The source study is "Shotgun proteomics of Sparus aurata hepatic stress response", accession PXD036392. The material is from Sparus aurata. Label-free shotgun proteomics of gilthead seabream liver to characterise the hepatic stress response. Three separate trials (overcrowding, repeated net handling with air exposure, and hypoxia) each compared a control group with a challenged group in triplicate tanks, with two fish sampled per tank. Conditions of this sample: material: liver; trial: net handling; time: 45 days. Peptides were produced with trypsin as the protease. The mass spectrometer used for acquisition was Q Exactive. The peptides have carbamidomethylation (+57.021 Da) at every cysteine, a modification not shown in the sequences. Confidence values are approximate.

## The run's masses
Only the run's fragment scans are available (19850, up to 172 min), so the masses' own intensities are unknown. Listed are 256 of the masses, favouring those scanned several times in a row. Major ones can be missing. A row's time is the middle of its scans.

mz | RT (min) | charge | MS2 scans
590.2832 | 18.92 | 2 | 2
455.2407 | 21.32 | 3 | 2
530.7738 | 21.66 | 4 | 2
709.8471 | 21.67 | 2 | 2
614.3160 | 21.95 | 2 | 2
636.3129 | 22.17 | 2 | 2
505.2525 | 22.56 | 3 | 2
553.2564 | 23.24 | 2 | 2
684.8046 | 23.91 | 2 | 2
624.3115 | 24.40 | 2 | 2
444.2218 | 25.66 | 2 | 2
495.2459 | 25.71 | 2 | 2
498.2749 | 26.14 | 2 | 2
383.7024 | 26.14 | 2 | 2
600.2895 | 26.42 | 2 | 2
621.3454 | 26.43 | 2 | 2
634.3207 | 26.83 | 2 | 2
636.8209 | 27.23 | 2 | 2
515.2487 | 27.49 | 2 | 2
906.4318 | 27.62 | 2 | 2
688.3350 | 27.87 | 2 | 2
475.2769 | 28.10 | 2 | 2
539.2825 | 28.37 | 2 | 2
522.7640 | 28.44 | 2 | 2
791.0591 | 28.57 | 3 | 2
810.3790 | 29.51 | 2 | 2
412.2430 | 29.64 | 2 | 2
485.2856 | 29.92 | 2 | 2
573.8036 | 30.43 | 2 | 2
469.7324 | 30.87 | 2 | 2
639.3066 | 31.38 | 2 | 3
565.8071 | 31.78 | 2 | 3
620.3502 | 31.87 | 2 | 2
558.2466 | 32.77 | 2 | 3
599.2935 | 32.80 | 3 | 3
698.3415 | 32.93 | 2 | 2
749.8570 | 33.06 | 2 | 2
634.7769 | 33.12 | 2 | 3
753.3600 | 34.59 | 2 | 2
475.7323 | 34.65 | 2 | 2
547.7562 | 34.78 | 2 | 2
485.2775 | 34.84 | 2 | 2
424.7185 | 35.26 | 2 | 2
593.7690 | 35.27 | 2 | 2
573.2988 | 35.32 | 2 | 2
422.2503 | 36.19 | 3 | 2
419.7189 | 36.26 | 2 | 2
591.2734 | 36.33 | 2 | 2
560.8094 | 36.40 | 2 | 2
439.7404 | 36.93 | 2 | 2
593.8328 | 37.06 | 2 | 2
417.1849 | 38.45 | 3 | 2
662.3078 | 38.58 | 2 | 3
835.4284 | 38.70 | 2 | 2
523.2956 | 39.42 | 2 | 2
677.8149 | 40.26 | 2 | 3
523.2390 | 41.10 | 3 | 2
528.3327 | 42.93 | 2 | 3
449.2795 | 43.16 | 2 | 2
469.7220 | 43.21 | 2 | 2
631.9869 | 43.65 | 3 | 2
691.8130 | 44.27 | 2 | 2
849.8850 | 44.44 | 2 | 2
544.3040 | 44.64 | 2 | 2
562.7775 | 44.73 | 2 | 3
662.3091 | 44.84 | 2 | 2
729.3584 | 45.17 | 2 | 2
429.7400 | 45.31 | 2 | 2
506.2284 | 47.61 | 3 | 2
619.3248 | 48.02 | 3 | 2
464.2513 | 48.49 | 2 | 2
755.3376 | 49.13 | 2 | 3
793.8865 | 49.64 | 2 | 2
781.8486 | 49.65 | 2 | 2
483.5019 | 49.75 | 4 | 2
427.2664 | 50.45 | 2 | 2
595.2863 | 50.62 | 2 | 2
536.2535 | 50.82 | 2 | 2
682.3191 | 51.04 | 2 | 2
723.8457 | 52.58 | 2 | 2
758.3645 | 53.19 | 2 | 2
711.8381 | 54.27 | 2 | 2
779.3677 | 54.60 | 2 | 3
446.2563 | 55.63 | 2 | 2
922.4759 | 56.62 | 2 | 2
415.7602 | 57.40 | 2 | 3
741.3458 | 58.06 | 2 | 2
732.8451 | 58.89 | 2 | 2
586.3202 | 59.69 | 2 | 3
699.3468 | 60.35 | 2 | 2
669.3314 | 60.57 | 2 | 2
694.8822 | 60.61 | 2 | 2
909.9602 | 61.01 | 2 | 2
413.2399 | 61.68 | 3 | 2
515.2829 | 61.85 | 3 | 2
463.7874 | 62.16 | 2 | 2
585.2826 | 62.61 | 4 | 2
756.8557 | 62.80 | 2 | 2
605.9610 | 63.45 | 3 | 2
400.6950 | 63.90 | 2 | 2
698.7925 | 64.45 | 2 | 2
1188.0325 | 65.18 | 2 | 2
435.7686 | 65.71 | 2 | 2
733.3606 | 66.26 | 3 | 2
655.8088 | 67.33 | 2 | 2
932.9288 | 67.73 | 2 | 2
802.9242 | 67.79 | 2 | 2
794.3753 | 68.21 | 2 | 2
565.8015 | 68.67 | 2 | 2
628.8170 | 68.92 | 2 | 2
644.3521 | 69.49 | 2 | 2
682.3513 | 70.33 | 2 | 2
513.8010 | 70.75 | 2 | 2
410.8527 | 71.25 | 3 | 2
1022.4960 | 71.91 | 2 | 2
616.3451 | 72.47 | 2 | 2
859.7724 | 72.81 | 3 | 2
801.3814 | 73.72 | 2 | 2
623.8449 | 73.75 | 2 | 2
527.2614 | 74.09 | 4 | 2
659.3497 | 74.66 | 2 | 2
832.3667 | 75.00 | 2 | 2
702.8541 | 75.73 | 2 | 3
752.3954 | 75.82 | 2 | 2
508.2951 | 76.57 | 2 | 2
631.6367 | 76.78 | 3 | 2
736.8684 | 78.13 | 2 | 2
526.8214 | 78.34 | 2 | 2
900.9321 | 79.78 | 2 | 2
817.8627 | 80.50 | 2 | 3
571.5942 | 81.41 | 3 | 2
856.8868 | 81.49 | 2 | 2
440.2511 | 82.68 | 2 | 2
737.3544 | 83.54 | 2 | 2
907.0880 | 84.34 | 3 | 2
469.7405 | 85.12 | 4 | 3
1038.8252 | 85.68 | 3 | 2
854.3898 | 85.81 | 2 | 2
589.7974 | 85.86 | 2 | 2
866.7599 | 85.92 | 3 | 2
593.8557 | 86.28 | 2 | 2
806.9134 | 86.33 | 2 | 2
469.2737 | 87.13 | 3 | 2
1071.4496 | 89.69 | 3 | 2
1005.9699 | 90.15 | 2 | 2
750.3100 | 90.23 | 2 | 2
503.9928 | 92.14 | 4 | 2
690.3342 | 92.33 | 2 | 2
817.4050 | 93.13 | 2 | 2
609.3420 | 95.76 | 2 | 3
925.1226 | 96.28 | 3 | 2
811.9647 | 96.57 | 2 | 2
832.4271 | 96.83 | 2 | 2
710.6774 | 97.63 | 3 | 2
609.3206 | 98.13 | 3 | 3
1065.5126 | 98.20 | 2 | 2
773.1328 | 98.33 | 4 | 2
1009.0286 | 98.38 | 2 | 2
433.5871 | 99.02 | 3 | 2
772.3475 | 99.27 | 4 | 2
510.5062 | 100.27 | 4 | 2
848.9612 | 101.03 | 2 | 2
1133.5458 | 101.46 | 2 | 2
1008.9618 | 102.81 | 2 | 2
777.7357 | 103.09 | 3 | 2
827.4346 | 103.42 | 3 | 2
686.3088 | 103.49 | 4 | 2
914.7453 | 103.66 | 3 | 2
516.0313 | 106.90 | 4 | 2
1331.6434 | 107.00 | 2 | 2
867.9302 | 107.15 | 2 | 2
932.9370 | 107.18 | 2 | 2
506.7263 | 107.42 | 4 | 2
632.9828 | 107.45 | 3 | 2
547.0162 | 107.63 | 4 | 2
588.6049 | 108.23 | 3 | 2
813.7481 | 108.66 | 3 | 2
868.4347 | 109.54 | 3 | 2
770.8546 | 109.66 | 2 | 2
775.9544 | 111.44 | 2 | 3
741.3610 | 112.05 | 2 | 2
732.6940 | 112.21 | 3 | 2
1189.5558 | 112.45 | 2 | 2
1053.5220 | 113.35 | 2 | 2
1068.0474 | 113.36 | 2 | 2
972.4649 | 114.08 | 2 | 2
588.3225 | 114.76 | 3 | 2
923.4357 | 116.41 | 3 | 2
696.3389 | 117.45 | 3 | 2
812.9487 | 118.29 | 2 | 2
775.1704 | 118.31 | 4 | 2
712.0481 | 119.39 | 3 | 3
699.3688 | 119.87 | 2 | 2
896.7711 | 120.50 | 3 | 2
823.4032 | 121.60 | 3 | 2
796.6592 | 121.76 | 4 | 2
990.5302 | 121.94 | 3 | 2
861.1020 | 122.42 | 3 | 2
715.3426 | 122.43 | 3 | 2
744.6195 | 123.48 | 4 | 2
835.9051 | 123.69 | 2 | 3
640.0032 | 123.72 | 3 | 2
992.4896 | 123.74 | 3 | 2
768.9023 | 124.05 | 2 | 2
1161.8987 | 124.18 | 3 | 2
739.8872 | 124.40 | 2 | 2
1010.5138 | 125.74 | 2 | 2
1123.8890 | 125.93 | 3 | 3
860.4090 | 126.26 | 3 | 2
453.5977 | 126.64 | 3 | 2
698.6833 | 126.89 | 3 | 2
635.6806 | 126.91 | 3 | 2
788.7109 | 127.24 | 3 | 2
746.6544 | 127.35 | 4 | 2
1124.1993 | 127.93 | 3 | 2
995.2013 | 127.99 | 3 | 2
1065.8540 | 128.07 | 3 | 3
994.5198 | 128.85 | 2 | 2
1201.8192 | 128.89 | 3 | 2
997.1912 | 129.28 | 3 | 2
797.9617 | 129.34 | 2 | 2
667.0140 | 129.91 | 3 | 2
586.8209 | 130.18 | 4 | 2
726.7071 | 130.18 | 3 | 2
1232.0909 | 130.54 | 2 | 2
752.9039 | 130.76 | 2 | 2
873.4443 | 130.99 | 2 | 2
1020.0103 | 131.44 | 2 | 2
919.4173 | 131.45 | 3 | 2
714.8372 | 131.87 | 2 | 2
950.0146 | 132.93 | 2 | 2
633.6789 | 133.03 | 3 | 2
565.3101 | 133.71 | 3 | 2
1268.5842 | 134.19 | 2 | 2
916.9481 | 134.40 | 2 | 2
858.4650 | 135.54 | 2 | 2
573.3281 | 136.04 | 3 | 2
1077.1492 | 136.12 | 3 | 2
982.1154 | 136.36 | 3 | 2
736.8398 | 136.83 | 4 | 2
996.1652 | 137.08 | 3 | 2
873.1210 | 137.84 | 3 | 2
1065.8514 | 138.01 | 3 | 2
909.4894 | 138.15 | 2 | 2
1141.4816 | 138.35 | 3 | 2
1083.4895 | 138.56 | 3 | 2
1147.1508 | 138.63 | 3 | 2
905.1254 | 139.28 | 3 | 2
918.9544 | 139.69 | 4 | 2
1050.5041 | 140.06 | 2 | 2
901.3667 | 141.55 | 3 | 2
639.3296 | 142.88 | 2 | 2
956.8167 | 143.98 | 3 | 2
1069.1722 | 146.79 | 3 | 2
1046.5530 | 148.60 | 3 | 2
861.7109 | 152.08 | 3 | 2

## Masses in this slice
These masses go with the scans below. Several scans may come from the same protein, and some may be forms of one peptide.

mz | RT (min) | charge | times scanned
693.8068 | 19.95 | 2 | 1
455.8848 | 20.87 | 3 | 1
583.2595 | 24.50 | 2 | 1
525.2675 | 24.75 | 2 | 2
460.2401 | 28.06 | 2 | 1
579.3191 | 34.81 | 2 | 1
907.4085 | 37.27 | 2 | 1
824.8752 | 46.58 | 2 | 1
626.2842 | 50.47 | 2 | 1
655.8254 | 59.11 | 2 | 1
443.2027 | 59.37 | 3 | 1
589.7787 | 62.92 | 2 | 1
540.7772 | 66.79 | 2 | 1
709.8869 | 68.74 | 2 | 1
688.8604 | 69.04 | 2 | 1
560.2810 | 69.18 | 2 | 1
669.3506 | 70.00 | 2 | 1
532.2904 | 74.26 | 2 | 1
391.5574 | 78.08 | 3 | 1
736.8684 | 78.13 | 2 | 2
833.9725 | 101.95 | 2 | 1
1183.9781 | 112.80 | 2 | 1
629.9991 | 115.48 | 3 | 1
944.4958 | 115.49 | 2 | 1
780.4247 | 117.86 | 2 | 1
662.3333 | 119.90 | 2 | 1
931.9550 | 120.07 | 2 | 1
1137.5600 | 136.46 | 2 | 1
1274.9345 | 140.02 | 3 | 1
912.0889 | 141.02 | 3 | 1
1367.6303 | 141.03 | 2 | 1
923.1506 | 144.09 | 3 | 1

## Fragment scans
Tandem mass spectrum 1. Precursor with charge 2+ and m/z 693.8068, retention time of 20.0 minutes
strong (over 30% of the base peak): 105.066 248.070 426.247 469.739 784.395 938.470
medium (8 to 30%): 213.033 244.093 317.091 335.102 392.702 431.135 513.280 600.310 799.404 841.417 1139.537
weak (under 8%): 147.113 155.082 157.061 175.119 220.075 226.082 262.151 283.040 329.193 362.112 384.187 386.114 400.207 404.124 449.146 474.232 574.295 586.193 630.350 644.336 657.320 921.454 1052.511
Peak labels:
mz,ion
155.08,int. PG
175.12,y1
220.08,a2
248.07,b2
317.09,b3-H2O
329.19,y3
335.10,b3
362.11,int. CSN
384.19,y8-NH3²⁺
392.70,y8²⁺
426.25,y4
431.14,b4-H2O
449.15,b4
469.74,y10²⁺
513.28,y5
586.19,b6-NH3
600.31,y6
784.40,y8
841.42,y9
938.47,y10
1052.51,y11
1139.54,y12
Call: SCSNPGPSSSPPGR
Estimated confidence: 99%
Also possible: none in contention

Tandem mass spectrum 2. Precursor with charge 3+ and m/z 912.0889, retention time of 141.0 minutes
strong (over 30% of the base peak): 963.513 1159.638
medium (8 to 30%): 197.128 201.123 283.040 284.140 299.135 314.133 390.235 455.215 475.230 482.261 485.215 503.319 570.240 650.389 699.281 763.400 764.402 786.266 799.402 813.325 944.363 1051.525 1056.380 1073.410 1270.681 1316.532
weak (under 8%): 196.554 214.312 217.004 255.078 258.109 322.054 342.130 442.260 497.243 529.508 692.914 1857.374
Peak labels:
mz,ion
197.13,int. PV
284.14,int. WP
299.14,b4-H2O
314.13,int. PSE
342.13,int. PDE
390.24,y4
455.22,int. PDEL
482.26,y9²⁺
485.22,b5-H2O
503.32,y5
570.24,int. PDELD
650.39,y6
699.28,int. PDELDE
963.51,y9
1159.64,y11
Call: AASSWPDELDENMEPVPSEFIGSVK
Estimated confidence: 60%
Also possible: something unlisted (40%)

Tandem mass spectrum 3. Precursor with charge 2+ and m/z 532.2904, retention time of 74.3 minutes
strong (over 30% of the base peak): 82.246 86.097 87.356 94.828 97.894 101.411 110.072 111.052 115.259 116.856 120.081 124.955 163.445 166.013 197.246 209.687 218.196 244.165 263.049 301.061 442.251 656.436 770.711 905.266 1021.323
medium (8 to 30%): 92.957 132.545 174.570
Peak labels: none made
Call: unknown

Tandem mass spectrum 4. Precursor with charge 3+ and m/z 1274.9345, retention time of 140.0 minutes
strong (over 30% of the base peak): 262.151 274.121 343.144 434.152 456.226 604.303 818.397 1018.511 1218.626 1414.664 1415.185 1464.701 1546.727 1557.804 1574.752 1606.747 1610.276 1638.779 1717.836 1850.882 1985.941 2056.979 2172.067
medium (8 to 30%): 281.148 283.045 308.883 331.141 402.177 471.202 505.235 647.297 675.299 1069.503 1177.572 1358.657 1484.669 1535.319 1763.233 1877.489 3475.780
Peak labels:
mz,ion
262.15,y2
274.12,b2
331.14,int. CIG
402.18,int. CIGA
434.15,b3
505.24,y4
604.30,y5
647.30,a6
675.30,b6
818.40,y7
1018.51,y9
1218.63,y11
1414.66,y26²⁺
1557.80,y14
1717.84,y15
1985.94,y17
2056.98,y18
Call: ICCIGAGYVGGPTCSVIAHMCPEITVTVVDVNESR isolated at M+1
Estimated confidence: 90%
Also possible: none in contention

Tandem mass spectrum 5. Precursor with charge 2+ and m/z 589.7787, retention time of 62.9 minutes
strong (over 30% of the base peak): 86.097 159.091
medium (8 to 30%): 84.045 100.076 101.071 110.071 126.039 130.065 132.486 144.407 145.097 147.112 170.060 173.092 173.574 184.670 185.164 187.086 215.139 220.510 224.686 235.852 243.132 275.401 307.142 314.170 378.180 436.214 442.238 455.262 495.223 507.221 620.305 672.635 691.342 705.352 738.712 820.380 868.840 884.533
Peak labels:
mz,ion
84.05,imm. E-H2O
86.10,imm. L/I
145.10,a2
147.11,y1
159.09,imm. W
173.09,b2
215.14,int. LE-CO
243.13,int. LE
307.14,y2
314.17,int. EAL
378.18,y3
495.22,y8-NH3²⁺
507.22,y4
620.31,y5
691.34,y6
820.38,y7
Call: ATWEALEACK
Estimated confidence: 99%
Also possible: none in contention

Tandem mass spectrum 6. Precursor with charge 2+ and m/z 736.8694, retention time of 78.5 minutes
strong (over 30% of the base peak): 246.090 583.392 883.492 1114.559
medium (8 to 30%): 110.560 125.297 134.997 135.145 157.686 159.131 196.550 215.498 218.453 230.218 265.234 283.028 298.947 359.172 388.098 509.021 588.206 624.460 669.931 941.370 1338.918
Peak labels:
mz,ion
246.09,b3
359.17,b4
583.39,y5
883.49,y8
1114.56,y10
Call: GMGLACGQDPVLVR
Estimated confidence: 90%
Also possible: none in contention

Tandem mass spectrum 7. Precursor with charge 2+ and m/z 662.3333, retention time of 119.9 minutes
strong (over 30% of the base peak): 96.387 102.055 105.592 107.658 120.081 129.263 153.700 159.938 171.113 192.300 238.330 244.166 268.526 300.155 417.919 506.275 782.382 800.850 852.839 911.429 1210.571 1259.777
Peak labels:
mz,ion
102.06,imm. E
120.08,imm. F
171.11,b2
300.16,b3
506.28,y4
782.38,y6
911.43,y7
1210.57,y10
Call: IGELEFESLMR
Estimated confidence: 99%
Also possible: none in contention

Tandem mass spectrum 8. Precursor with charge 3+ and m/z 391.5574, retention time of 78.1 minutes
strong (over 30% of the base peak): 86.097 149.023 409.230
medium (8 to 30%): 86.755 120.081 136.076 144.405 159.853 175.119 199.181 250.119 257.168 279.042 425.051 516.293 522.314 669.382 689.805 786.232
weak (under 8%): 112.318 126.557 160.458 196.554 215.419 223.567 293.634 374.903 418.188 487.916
Peak labels:
mz,ion
86.10,imm. L/I
120.08,imm. F
136.08,imm. Y
175.12,y1
199.18,a2
409.23,y3
522.31,y4
669.38,y5
Call: LINYFLPHR
Estimated confidence: 99%
Also possible: none in contention

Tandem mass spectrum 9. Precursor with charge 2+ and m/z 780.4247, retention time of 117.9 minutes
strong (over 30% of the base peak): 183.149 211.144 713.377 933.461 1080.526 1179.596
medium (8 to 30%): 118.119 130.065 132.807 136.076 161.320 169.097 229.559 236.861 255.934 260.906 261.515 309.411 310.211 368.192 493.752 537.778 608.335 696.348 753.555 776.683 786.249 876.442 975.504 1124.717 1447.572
Peak labels:
mz,ion
136.08,imm. Y
310.21,int. PIV
696.35,y6-NH3
713.38,y6
876.44,y7
933.46,y8
1080.53,y9
1179.60,y10
Call: VAPIVFGYPPVMNR
Estimated confidence: 90%
Also possible: none in contention

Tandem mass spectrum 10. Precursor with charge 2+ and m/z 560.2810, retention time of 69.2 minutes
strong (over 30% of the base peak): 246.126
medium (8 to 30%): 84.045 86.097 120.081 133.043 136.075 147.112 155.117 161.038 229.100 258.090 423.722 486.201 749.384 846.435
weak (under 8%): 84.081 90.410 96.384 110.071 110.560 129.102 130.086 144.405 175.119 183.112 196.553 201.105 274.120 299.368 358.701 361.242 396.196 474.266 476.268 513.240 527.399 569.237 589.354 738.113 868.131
Peak labels:
mz,ion
84.08,imm. K-NH3
86.10,imm. L/I
129.10,y1-H2O
130.09,y1-NH3
133.04,a1
147.11,y1
246.13,a2
258.09,int. PC
274.12,b2
361.24,y3
423.72,y7²⁺
476.27,y4
486.20,int. PCLD
589.35,y5
749.38,y6
846.44,y7
Call: CIPCLDTIK
Estimated confidence: 99%
Also possible: none in contention

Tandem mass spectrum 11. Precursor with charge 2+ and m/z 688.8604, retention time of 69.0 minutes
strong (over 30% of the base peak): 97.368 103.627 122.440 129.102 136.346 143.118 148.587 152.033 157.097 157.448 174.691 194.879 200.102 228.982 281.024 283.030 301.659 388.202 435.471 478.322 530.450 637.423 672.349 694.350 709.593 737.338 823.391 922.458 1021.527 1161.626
Peak labels:
mz,ion
129.10,a2
157.10,b2
694.35,y5
823.39,y6
922.46,y7
1021.53,y8
Call: GVAQVVEYNEIR
Estimated confidence: 90%
Also possible: none in contention

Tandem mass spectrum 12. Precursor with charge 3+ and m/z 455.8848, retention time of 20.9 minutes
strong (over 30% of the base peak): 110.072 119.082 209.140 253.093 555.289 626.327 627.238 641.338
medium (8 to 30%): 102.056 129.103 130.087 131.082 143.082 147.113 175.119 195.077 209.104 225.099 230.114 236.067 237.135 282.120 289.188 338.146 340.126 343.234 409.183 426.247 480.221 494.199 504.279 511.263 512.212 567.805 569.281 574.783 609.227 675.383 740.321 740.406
Peak labels:
mz,ion
102.06,imm. E
110.07,imm. H
129.10,y1-H2O
130.09,y1-NH3
143.08,int. AA
147.11,y1
209.10,int. HA
225.10,a2
253.09,b2
289.19,y3
338.15,int. AEH
340.13,b3
409.18,int. AEHA
426.25,y4
494.20,b5-H2O
512.21,b5
555.29,y5
609.23,b6-H2O
626.33,y6
627.24,b6
740.32,b7
Call: DHSATDLAEHAAK
Estimated confidence: 99%
Also possible: none in contention

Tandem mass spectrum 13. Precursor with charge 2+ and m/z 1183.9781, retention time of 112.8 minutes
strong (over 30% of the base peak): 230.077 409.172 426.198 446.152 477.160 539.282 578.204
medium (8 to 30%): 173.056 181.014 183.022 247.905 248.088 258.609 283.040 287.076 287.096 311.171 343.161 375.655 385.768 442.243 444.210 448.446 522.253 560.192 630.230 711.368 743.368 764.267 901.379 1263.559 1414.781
Peak labels:
mz,ion
173.06,int. GD
230.08,b2
248.09,y2
287.10,y3-H2O
343.16,b3
426.20,b4-H2O
444.21,b4
477.16,y5
539.28,b5-H2O
560.19,y6-H2O
578.20,y6
743.37,b6
764.27,y8
Call: DNLTLWTSENQGDEGETGDGDN
Estimated confidence: 90%
Also possible: none in contention

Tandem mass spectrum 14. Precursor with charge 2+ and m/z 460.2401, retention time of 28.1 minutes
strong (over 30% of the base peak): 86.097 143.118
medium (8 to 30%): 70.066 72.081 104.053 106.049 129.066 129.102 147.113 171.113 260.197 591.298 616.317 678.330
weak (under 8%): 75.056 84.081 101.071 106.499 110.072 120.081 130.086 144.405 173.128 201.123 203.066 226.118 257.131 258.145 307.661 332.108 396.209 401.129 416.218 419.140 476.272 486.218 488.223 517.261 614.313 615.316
Peak labels:
mz,ion
84.08,imm. K-NH3
86.10,imm. L/I
101.07,a2
129.07,b2
129.10,y1-H2O
130.09,y1-NH3
143.12,int. GL-CO
147.11,y1
171.11,int. GL
173.13,int. LS-CO
201.12,int. LS
203.07,int. SD
258.15,int. GLS
260.20,y2
332.11,int. DSE
396.21,y7²⁺
419.14,int. SDSE
476.27,y4
591.30,y5
678.33,y6
Call: AGLSDSEIK
Estimated confidence: 99%
Also possible: none in contention

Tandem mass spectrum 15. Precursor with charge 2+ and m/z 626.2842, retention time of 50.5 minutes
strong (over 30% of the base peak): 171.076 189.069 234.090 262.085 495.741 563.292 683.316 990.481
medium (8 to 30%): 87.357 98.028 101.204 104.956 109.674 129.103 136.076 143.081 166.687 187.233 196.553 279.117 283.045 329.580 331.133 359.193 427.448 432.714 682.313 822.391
Peak labels:
mz,ion
234.09,a2
262.09,b2
495.74,y9²⁺
563.29,y5
822.39,y7
990.48,y9
Call: CTPACVSFGPR
Estimated confidence: 90%
Also possible: none in contention

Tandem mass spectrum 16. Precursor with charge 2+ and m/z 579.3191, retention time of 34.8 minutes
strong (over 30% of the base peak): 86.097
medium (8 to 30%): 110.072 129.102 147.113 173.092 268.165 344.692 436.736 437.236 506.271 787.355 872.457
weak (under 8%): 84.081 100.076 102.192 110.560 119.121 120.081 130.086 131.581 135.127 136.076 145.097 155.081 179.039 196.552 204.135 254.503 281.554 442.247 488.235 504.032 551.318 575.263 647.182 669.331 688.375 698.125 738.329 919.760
Peak labels:
mz,ion
84.08,imm. K-NH3
86.10,imm. L/I
110.07,imm. H
129.10,y1-H2O
130.09,y1-NH3
136.08,imm. Y
145.10,a2
147.11,y1
155.08,b2-H2O
173.09,b2
204.14,y2
268.17,b3-H2O
344.69,y6²⁺
436.74,y8²⁺
506.27,b10²⁺
551.32,y5
669.33,int. PSHLAY
688.38,y6
872.46,y8
Call: ATIPSHLAYGK
Estimated confidence: 99%
Also possible: none in contention
Probably co-isolated: TSRPESEVIYSPDEK, 3+, precursor 579.62. Ions: y4 488.24, y5 575.26, y6 738.33, b7 787.36

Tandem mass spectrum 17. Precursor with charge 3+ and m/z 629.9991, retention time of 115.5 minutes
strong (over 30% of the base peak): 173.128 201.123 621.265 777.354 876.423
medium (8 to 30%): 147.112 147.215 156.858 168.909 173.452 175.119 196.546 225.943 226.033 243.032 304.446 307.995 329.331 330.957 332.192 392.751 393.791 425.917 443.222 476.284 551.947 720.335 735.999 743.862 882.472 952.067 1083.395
Peak labels:
mz,ion
147.11,y1
173.13,a2
201.12,b2
332.19,y3
443.22,y4-H2O
621.27,y5
720.34,y6
743.86,y14-NH3²⁺
777.35,y7
876.42,y8
Call: TVIAGLEQSLVGVCEGQK
Estimated confidence: 90%
Also possible: none in contention

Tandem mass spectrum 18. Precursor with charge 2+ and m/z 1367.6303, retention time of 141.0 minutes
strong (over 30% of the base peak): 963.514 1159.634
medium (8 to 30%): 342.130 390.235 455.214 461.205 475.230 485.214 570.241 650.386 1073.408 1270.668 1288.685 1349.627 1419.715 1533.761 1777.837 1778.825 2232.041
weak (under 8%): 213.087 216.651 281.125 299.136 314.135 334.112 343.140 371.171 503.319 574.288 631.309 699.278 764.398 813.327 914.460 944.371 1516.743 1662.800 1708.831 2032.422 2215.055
Peak labels:
mz,ion
213.09,int. PD
299.14,b4-H2O
314.14,int. PSE
342.13,int. PDE
371.17,int. SWP
390.24,y4
455.21,int. PDEL
461.21,int. PSEF
485.21,b5-H2O
503.32,y5
570.24,int. PDELD
574.29,int. PSEFI
631.31,int. PSEFIG
650.39,y6
699.28,int. PDELDE
963.51,y9
1159.63,y11
1270.67,y12-H2O
1288.69,y12
1419.72,y13
1516.74,y14-NH3
1533.76,y14
1662.80,y15
1777.84,y16
1778.83,y16 iso1
2232.04,y20
Call: AASSWPDELDENMEPVPSEFIGSVK
Estimated confidence: 90%
Also possible: none in contention

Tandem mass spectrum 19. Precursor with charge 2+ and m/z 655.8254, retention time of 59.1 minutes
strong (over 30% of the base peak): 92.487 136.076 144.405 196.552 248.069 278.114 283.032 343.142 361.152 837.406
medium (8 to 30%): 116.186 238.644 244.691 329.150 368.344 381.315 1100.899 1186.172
Peak labels:
mz,ion
248.07,b2
343.14,b3-H2O
361.15,b3
837.41,y7
Call: CSLIFANQTEK
Estimated confidence: 90%
Also possible: none in contention

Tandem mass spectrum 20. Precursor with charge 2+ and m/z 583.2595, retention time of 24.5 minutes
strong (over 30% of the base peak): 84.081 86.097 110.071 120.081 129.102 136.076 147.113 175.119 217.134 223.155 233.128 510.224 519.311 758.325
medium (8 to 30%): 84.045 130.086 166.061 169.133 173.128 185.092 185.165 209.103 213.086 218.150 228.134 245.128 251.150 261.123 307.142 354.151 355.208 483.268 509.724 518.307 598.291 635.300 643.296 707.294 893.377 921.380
Peak labels:
mz,ion
84.08,imm. K-NH3
110.07,imm. H
120.08,imm. F
129.10,y1-H2O
130.09,y1-NH3
136.08,imm. Y
147.11,y1
217.13,a2
218.15,y2
245.13,b2
355.21,y3
483.27,y5
509.72,y9²⁺
510.22,y9²⁺ iso1
598.29,y6
758.33,y7
921.38,y8
Call: FPYCDGAHAK
Estimated confidence: 99%
Also possible: none in contention

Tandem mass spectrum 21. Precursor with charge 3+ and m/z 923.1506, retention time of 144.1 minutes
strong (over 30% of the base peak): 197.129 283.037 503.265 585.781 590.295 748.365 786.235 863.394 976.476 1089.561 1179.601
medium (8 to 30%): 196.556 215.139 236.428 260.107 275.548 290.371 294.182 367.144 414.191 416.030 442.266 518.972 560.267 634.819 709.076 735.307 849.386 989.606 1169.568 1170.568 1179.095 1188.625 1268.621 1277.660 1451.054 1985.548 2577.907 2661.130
Peak labels:
mz,ion
197.13,b2-H2O
215.14,b2
260.11,int. MQ
294.18,b3-H2O
503.27,y4
590.30,y5
748.37,y7
863.39,y8
976.48,y9
1089.56,y10
1179.10,y21²⁺
1179.60,y21²⁺ iso1
1188.63,y11
Call: LTPVPEEGREVLMQVLLDSASPMQK
Estimated confidence: 90%
Also possible: none in contention

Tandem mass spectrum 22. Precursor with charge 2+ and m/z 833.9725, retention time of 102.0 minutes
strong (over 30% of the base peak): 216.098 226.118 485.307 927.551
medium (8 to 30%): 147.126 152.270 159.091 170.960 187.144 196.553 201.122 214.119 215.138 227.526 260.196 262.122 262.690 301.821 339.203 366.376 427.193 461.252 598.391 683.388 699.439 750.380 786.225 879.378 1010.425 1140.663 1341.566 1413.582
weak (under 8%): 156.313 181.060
Peak labels:
mz,ion
187.14,a2
201.12,int. LS
214.12,int. NV
215.14,b2
226.12,int. PQ
260.20,y2
339.20,int. LPQ
427.19,int. SPQN
485.31,y4
598.39,y5
683.39,y12²⁺
699.44,y6
927.55,y8
1140.66,y10
Call: TLSPQNVEVTLPQIK
Estimated confidence: 99%
Also possible: none in contention

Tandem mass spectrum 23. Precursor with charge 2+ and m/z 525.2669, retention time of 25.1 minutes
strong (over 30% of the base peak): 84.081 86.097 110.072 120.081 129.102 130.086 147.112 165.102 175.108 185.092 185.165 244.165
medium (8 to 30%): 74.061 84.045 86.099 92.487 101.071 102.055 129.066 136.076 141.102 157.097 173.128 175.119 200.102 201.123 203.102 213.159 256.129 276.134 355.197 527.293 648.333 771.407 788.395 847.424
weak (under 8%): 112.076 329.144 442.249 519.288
Peak labels:
mz,ion
74.06,a1
84.05,imm. E-H2O
84.08,imm. K-NH3
101.07,imm. Q
102.06,imm. E
120.08,imm. F
129.10,y1-H2O
130.09,y1-NH3
147.11,y1
175.11,a2
185.09,b2-H2O
203.10,b2
244.17,y2
256.13,b3-H2O
329.14,int. AQE
355.20,y3-NH3
519.29,y4
648.33,y5
847.42,y7
Call: TTAQEFQPK
Estimated confidence: 99%
Also possible: none in contention

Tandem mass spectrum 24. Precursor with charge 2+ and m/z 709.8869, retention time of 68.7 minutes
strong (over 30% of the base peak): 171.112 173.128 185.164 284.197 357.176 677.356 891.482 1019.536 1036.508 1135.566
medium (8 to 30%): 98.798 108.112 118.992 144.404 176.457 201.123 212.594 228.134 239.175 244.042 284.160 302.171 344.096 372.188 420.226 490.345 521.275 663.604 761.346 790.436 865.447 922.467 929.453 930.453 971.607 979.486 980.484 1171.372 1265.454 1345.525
Peak labels:
mz,ion
171.11,b2
284.20,b3
420.23,y3
521.28,y4
865.45,y8
922.47,y9
979.49,y10
980.48,y10 iso1
1036.51,y11
1135.57,y12
Call: VAIVGGGSSGLTCIK
Estimated confidence: 99%
Also possible: none in contention

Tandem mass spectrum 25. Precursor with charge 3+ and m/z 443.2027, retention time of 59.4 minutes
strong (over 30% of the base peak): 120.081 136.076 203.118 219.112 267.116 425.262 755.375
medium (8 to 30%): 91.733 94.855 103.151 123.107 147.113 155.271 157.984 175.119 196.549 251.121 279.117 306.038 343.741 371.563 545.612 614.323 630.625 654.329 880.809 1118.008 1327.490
Peak labels:
mz,ion
120.08,imm. F
136.08,imm. Y
175.12,y1
251.12,a2
279.12,b2
425.26,y3
654.33,y5
755.38,y6
Call: FMYMTNDLHR
Estimated confidence: 99%
Also possible: none in contention

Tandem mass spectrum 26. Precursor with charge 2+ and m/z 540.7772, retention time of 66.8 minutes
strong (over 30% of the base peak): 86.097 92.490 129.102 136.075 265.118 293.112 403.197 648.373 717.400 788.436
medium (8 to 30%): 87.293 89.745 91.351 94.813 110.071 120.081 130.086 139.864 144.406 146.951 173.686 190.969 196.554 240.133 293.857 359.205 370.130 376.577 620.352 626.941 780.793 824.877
Peak labels:
mz,ion
86.10,imm. L/I
120.08,imm. F
136.08,imm. Y
265.12,a2
293.11,b2
359.21,y6²⁺
620.35,y5
717.40,y6
788.44,y7
Call: YEAPLFNAR
Estimated confidence: 90%
Also possible: none in contention

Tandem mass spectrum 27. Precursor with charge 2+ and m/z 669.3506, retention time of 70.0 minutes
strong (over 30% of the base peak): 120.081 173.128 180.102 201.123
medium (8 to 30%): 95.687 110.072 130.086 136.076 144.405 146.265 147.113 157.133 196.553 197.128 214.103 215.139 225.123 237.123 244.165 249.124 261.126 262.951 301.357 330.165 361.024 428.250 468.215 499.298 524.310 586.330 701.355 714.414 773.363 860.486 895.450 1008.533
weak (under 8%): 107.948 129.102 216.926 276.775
Peak labels:
mz,ion
129.10,y1-H2O
130.09,y1-NH3
136.08,imm. Y
147.11,y1
173.13,a2
201.12,b2
330.17,b3
524.31,y4
895.45,y7
1008.53,y8
Call: SLELENQTLYK
Estimated confidence: 99%
Also possible: none in contention

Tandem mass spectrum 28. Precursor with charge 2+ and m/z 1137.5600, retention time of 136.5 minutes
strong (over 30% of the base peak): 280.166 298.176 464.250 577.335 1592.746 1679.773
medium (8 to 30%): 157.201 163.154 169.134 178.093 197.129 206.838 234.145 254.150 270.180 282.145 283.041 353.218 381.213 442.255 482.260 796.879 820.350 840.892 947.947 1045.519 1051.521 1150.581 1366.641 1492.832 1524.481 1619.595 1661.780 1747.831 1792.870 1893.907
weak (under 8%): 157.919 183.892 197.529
Peak labels:
mz,ion
169.13,int. PV-CO
197.13,int. PV
234.15,y2
254.15,a3
280.17,int. PVT-H2O
282.15,b3
298.18,int. PVT
353.22,a4
381.21,b4
464.25,b5-H2O
482.26,b5
577.34,b6-H2O
796.88,y13²⁺
1045.52,y18²⁺
1366.64,y11
1592.75,y13
1661.78,y14-H2O
1679.77,y14
1792.87,y15
1893.91,b17
Call: [Acetyl]-AAPVTISPEEEEELREAFSK
Estimated confidence: 90%
Also possible: none in contention

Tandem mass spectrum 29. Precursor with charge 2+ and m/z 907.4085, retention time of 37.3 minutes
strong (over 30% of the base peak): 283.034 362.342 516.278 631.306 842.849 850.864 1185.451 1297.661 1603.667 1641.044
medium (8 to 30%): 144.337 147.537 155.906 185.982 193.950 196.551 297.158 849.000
Peak labels:
mz,ion
516.28,y5
631.31,y6
850.86,y16²⁺
1603.67,y15
Call: LPPNTSDDVDEDPTGNK
Estimated confidence: 90%
Also possible: none in contention

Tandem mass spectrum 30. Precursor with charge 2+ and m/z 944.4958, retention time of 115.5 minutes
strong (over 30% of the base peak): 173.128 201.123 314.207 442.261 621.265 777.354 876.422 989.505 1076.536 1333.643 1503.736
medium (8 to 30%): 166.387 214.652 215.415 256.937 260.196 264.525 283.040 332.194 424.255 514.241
Same neutral mass as scan 17, in a different charge state and at about the same time. The peaks in common include that scan's b2, y3, y5, y7 and y8.
Peak labels:
mz,ion
173.13,a2
201.12,b2
314.21,b3
332.19,y3
424.26,b5-H2O
442.26,b5
621.27,y5
777.35,y7
876.42,y8
989.51,y9
1076.54,y10
1333.64,y12
1503.74,y14
Call: TVIAGLEQSLVGVCEGQK
Estimated confidence: 99%
Also possible: none in contention

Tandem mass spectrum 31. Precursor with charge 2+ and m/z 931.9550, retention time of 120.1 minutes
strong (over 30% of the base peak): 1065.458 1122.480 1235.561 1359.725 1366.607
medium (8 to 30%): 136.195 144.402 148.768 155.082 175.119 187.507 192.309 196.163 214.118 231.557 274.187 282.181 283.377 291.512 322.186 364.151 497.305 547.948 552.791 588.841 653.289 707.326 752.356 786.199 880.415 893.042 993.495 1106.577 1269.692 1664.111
Peak labels:
mz,ion
155.08,int. GP
175.12,y1
214.12,int. NV
322.19,y2
497.31,b5
707.33,y5
1065.46,y8
1122.48,y9
1235.56,y10
1366.61,y11
Call: LGLNVMLGPCTPCQFR
Estimated confidence: 90%
Also possible: none in contention

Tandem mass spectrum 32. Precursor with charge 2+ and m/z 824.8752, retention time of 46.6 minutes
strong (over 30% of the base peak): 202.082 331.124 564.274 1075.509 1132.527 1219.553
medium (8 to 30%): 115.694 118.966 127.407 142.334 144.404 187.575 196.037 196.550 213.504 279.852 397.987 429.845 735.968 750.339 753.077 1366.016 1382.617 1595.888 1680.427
Peak labels:
mz,ion
202.08,b2
331.12,b3
564.27,y4
750.34,y6
1075.51,y9
1132.53,y10
1219.55,y11
Call: NSEVSGPVEADPEYR
Estimated confidence: 99%
Also possible: none in contention

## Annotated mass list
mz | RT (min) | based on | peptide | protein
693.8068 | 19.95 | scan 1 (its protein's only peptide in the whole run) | SCSNPGPSSSPPGR | Properdin-like (A0A671W494) (rests on one peptide)
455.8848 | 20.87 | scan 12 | DHSATDLAEHAAK | ACAA2
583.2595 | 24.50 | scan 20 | FPYCDGAHAK | CISD1
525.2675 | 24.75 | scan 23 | TTAQEFQPK | Uncharacterized protein (A0A671YKG0)
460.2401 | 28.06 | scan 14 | AGLSDSEIK | gstk1
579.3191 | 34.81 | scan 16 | ATIPSHLAYGK | fkbp11
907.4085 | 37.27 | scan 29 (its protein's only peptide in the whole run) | LPPNTSDDVDEDPTGNK | SF3B3 (rests on one peptide)
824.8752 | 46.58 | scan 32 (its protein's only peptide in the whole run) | NSEVSGPVEADPEYR | PRPF31 (rests on one peptide)
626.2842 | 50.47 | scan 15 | CTPACVSFGPR | HSPA4
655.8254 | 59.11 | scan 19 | CSLIFANQTEK | NADH-cytochrome b5 reductase (A0A671VNW4)
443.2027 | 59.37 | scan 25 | FMYMTNDLHR | gstk1
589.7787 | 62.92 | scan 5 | ATWEALEACK | NADP-dependent oxidoreductase domain-containing protein (A0A671V8K8)
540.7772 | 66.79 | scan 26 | YEAPLFNAR | NDUFS1
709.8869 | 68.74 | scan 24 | VAIVGGGSSGLTCIK | a variant or close relative of Flavin-containing monooxygenase (A0A671V0K1)
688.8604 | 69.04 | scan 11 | GVAQVVEYNEIR | UAP1L1
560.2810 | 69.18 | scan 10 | CIPCLDTIK | HSPD1
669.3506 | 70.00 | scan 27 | SLELENQTLYK | eef1da
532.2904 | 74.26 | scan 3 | unassigned | -
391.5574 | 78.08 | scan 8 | LINYFLPHR | Cytochrome P450, family 7, subfamily B, polypeptide 1 (A0A671TYR5)
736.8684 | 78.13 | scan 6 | GMGLACGQDPVLVR | DPYD
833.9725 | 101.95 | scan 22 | TLSPQNVEVTLPQIK | serping1
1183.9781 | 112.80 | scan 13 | DNLTLWTSENQGDEGETGDGDN | YWHAB
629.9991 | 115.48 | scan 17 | TVIAGLEQSLVGVCEGQK | fkbp11
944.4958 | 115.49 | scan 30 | TVIAGLEQSLVGVCEGQK | fkbp11
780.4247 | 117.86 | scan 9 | VAPIVFGYPPVMNR | Cytochrome P450, family 7, subfamily B, polypeptide 1 (A0A671TYR5)
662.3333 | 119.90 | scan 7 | IGELEFESLMR | ADD3
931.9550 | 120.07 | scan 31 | LGLNVMLGPCTPCQFR | a variant or close relative of Flavin-containing monooxygenase (A0A671V0K1)
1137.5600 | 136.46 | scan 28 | [Acetyl]-AAPVTISPEEEEELREAFSK | LCP1
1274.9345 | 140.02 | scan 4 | ICCIGAGYVGGPTCSVIAHMCPEITVTVVDVNESR isolated at M+1 | UGDH
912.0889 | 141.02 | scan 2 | AASSWPDELDENMEPVPSEFIGSVK (uncertain) | UAP1L1, if the peptide is right
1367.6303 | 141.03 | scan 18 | AASSWPDELDENMEPVPSEFIGSVK | UAP1L1
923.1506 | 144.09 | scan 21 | LTPVPEEGREVLMQVLLDSASPMQK | apobb.1

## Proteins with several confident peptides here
- Scans 8 and 9: 2 peptides of Cytochrome P450, family 7, subfamily B, polypeptide 1 (LOC115572702, A0A671TYR5). These scans cover residues 161-174 and 295-303 of its 559 residues.
- Scans 11 and 18: 2 peptides of UDP-N-acetylglucosamine pyrophosphorylase 1, like 1 (UAP1L1, A0A671YFM0). These scans cover residues 56-80 and 297-308 of its 502 residues. Scan 2 may belong here too.
- Scans 14 and 25: 2 peptides of Glutathione S-transferase kappa (gstk1, A0A671WAQ9). These scans cover residues 62-71 and 147-155 of its 227 residues.
- Scans 16, 17 and 30: 2 peptides of peptidylprolyl isomerase (fkbp11, A0A671X563). These scans cover residues 89-106 and 109-119 of its 196 residues.
- Scans 24 and 31: 2 peptides of Flavin-containing monooxygenase (LOC115592073, A0A671V0K1) or of its close relatives.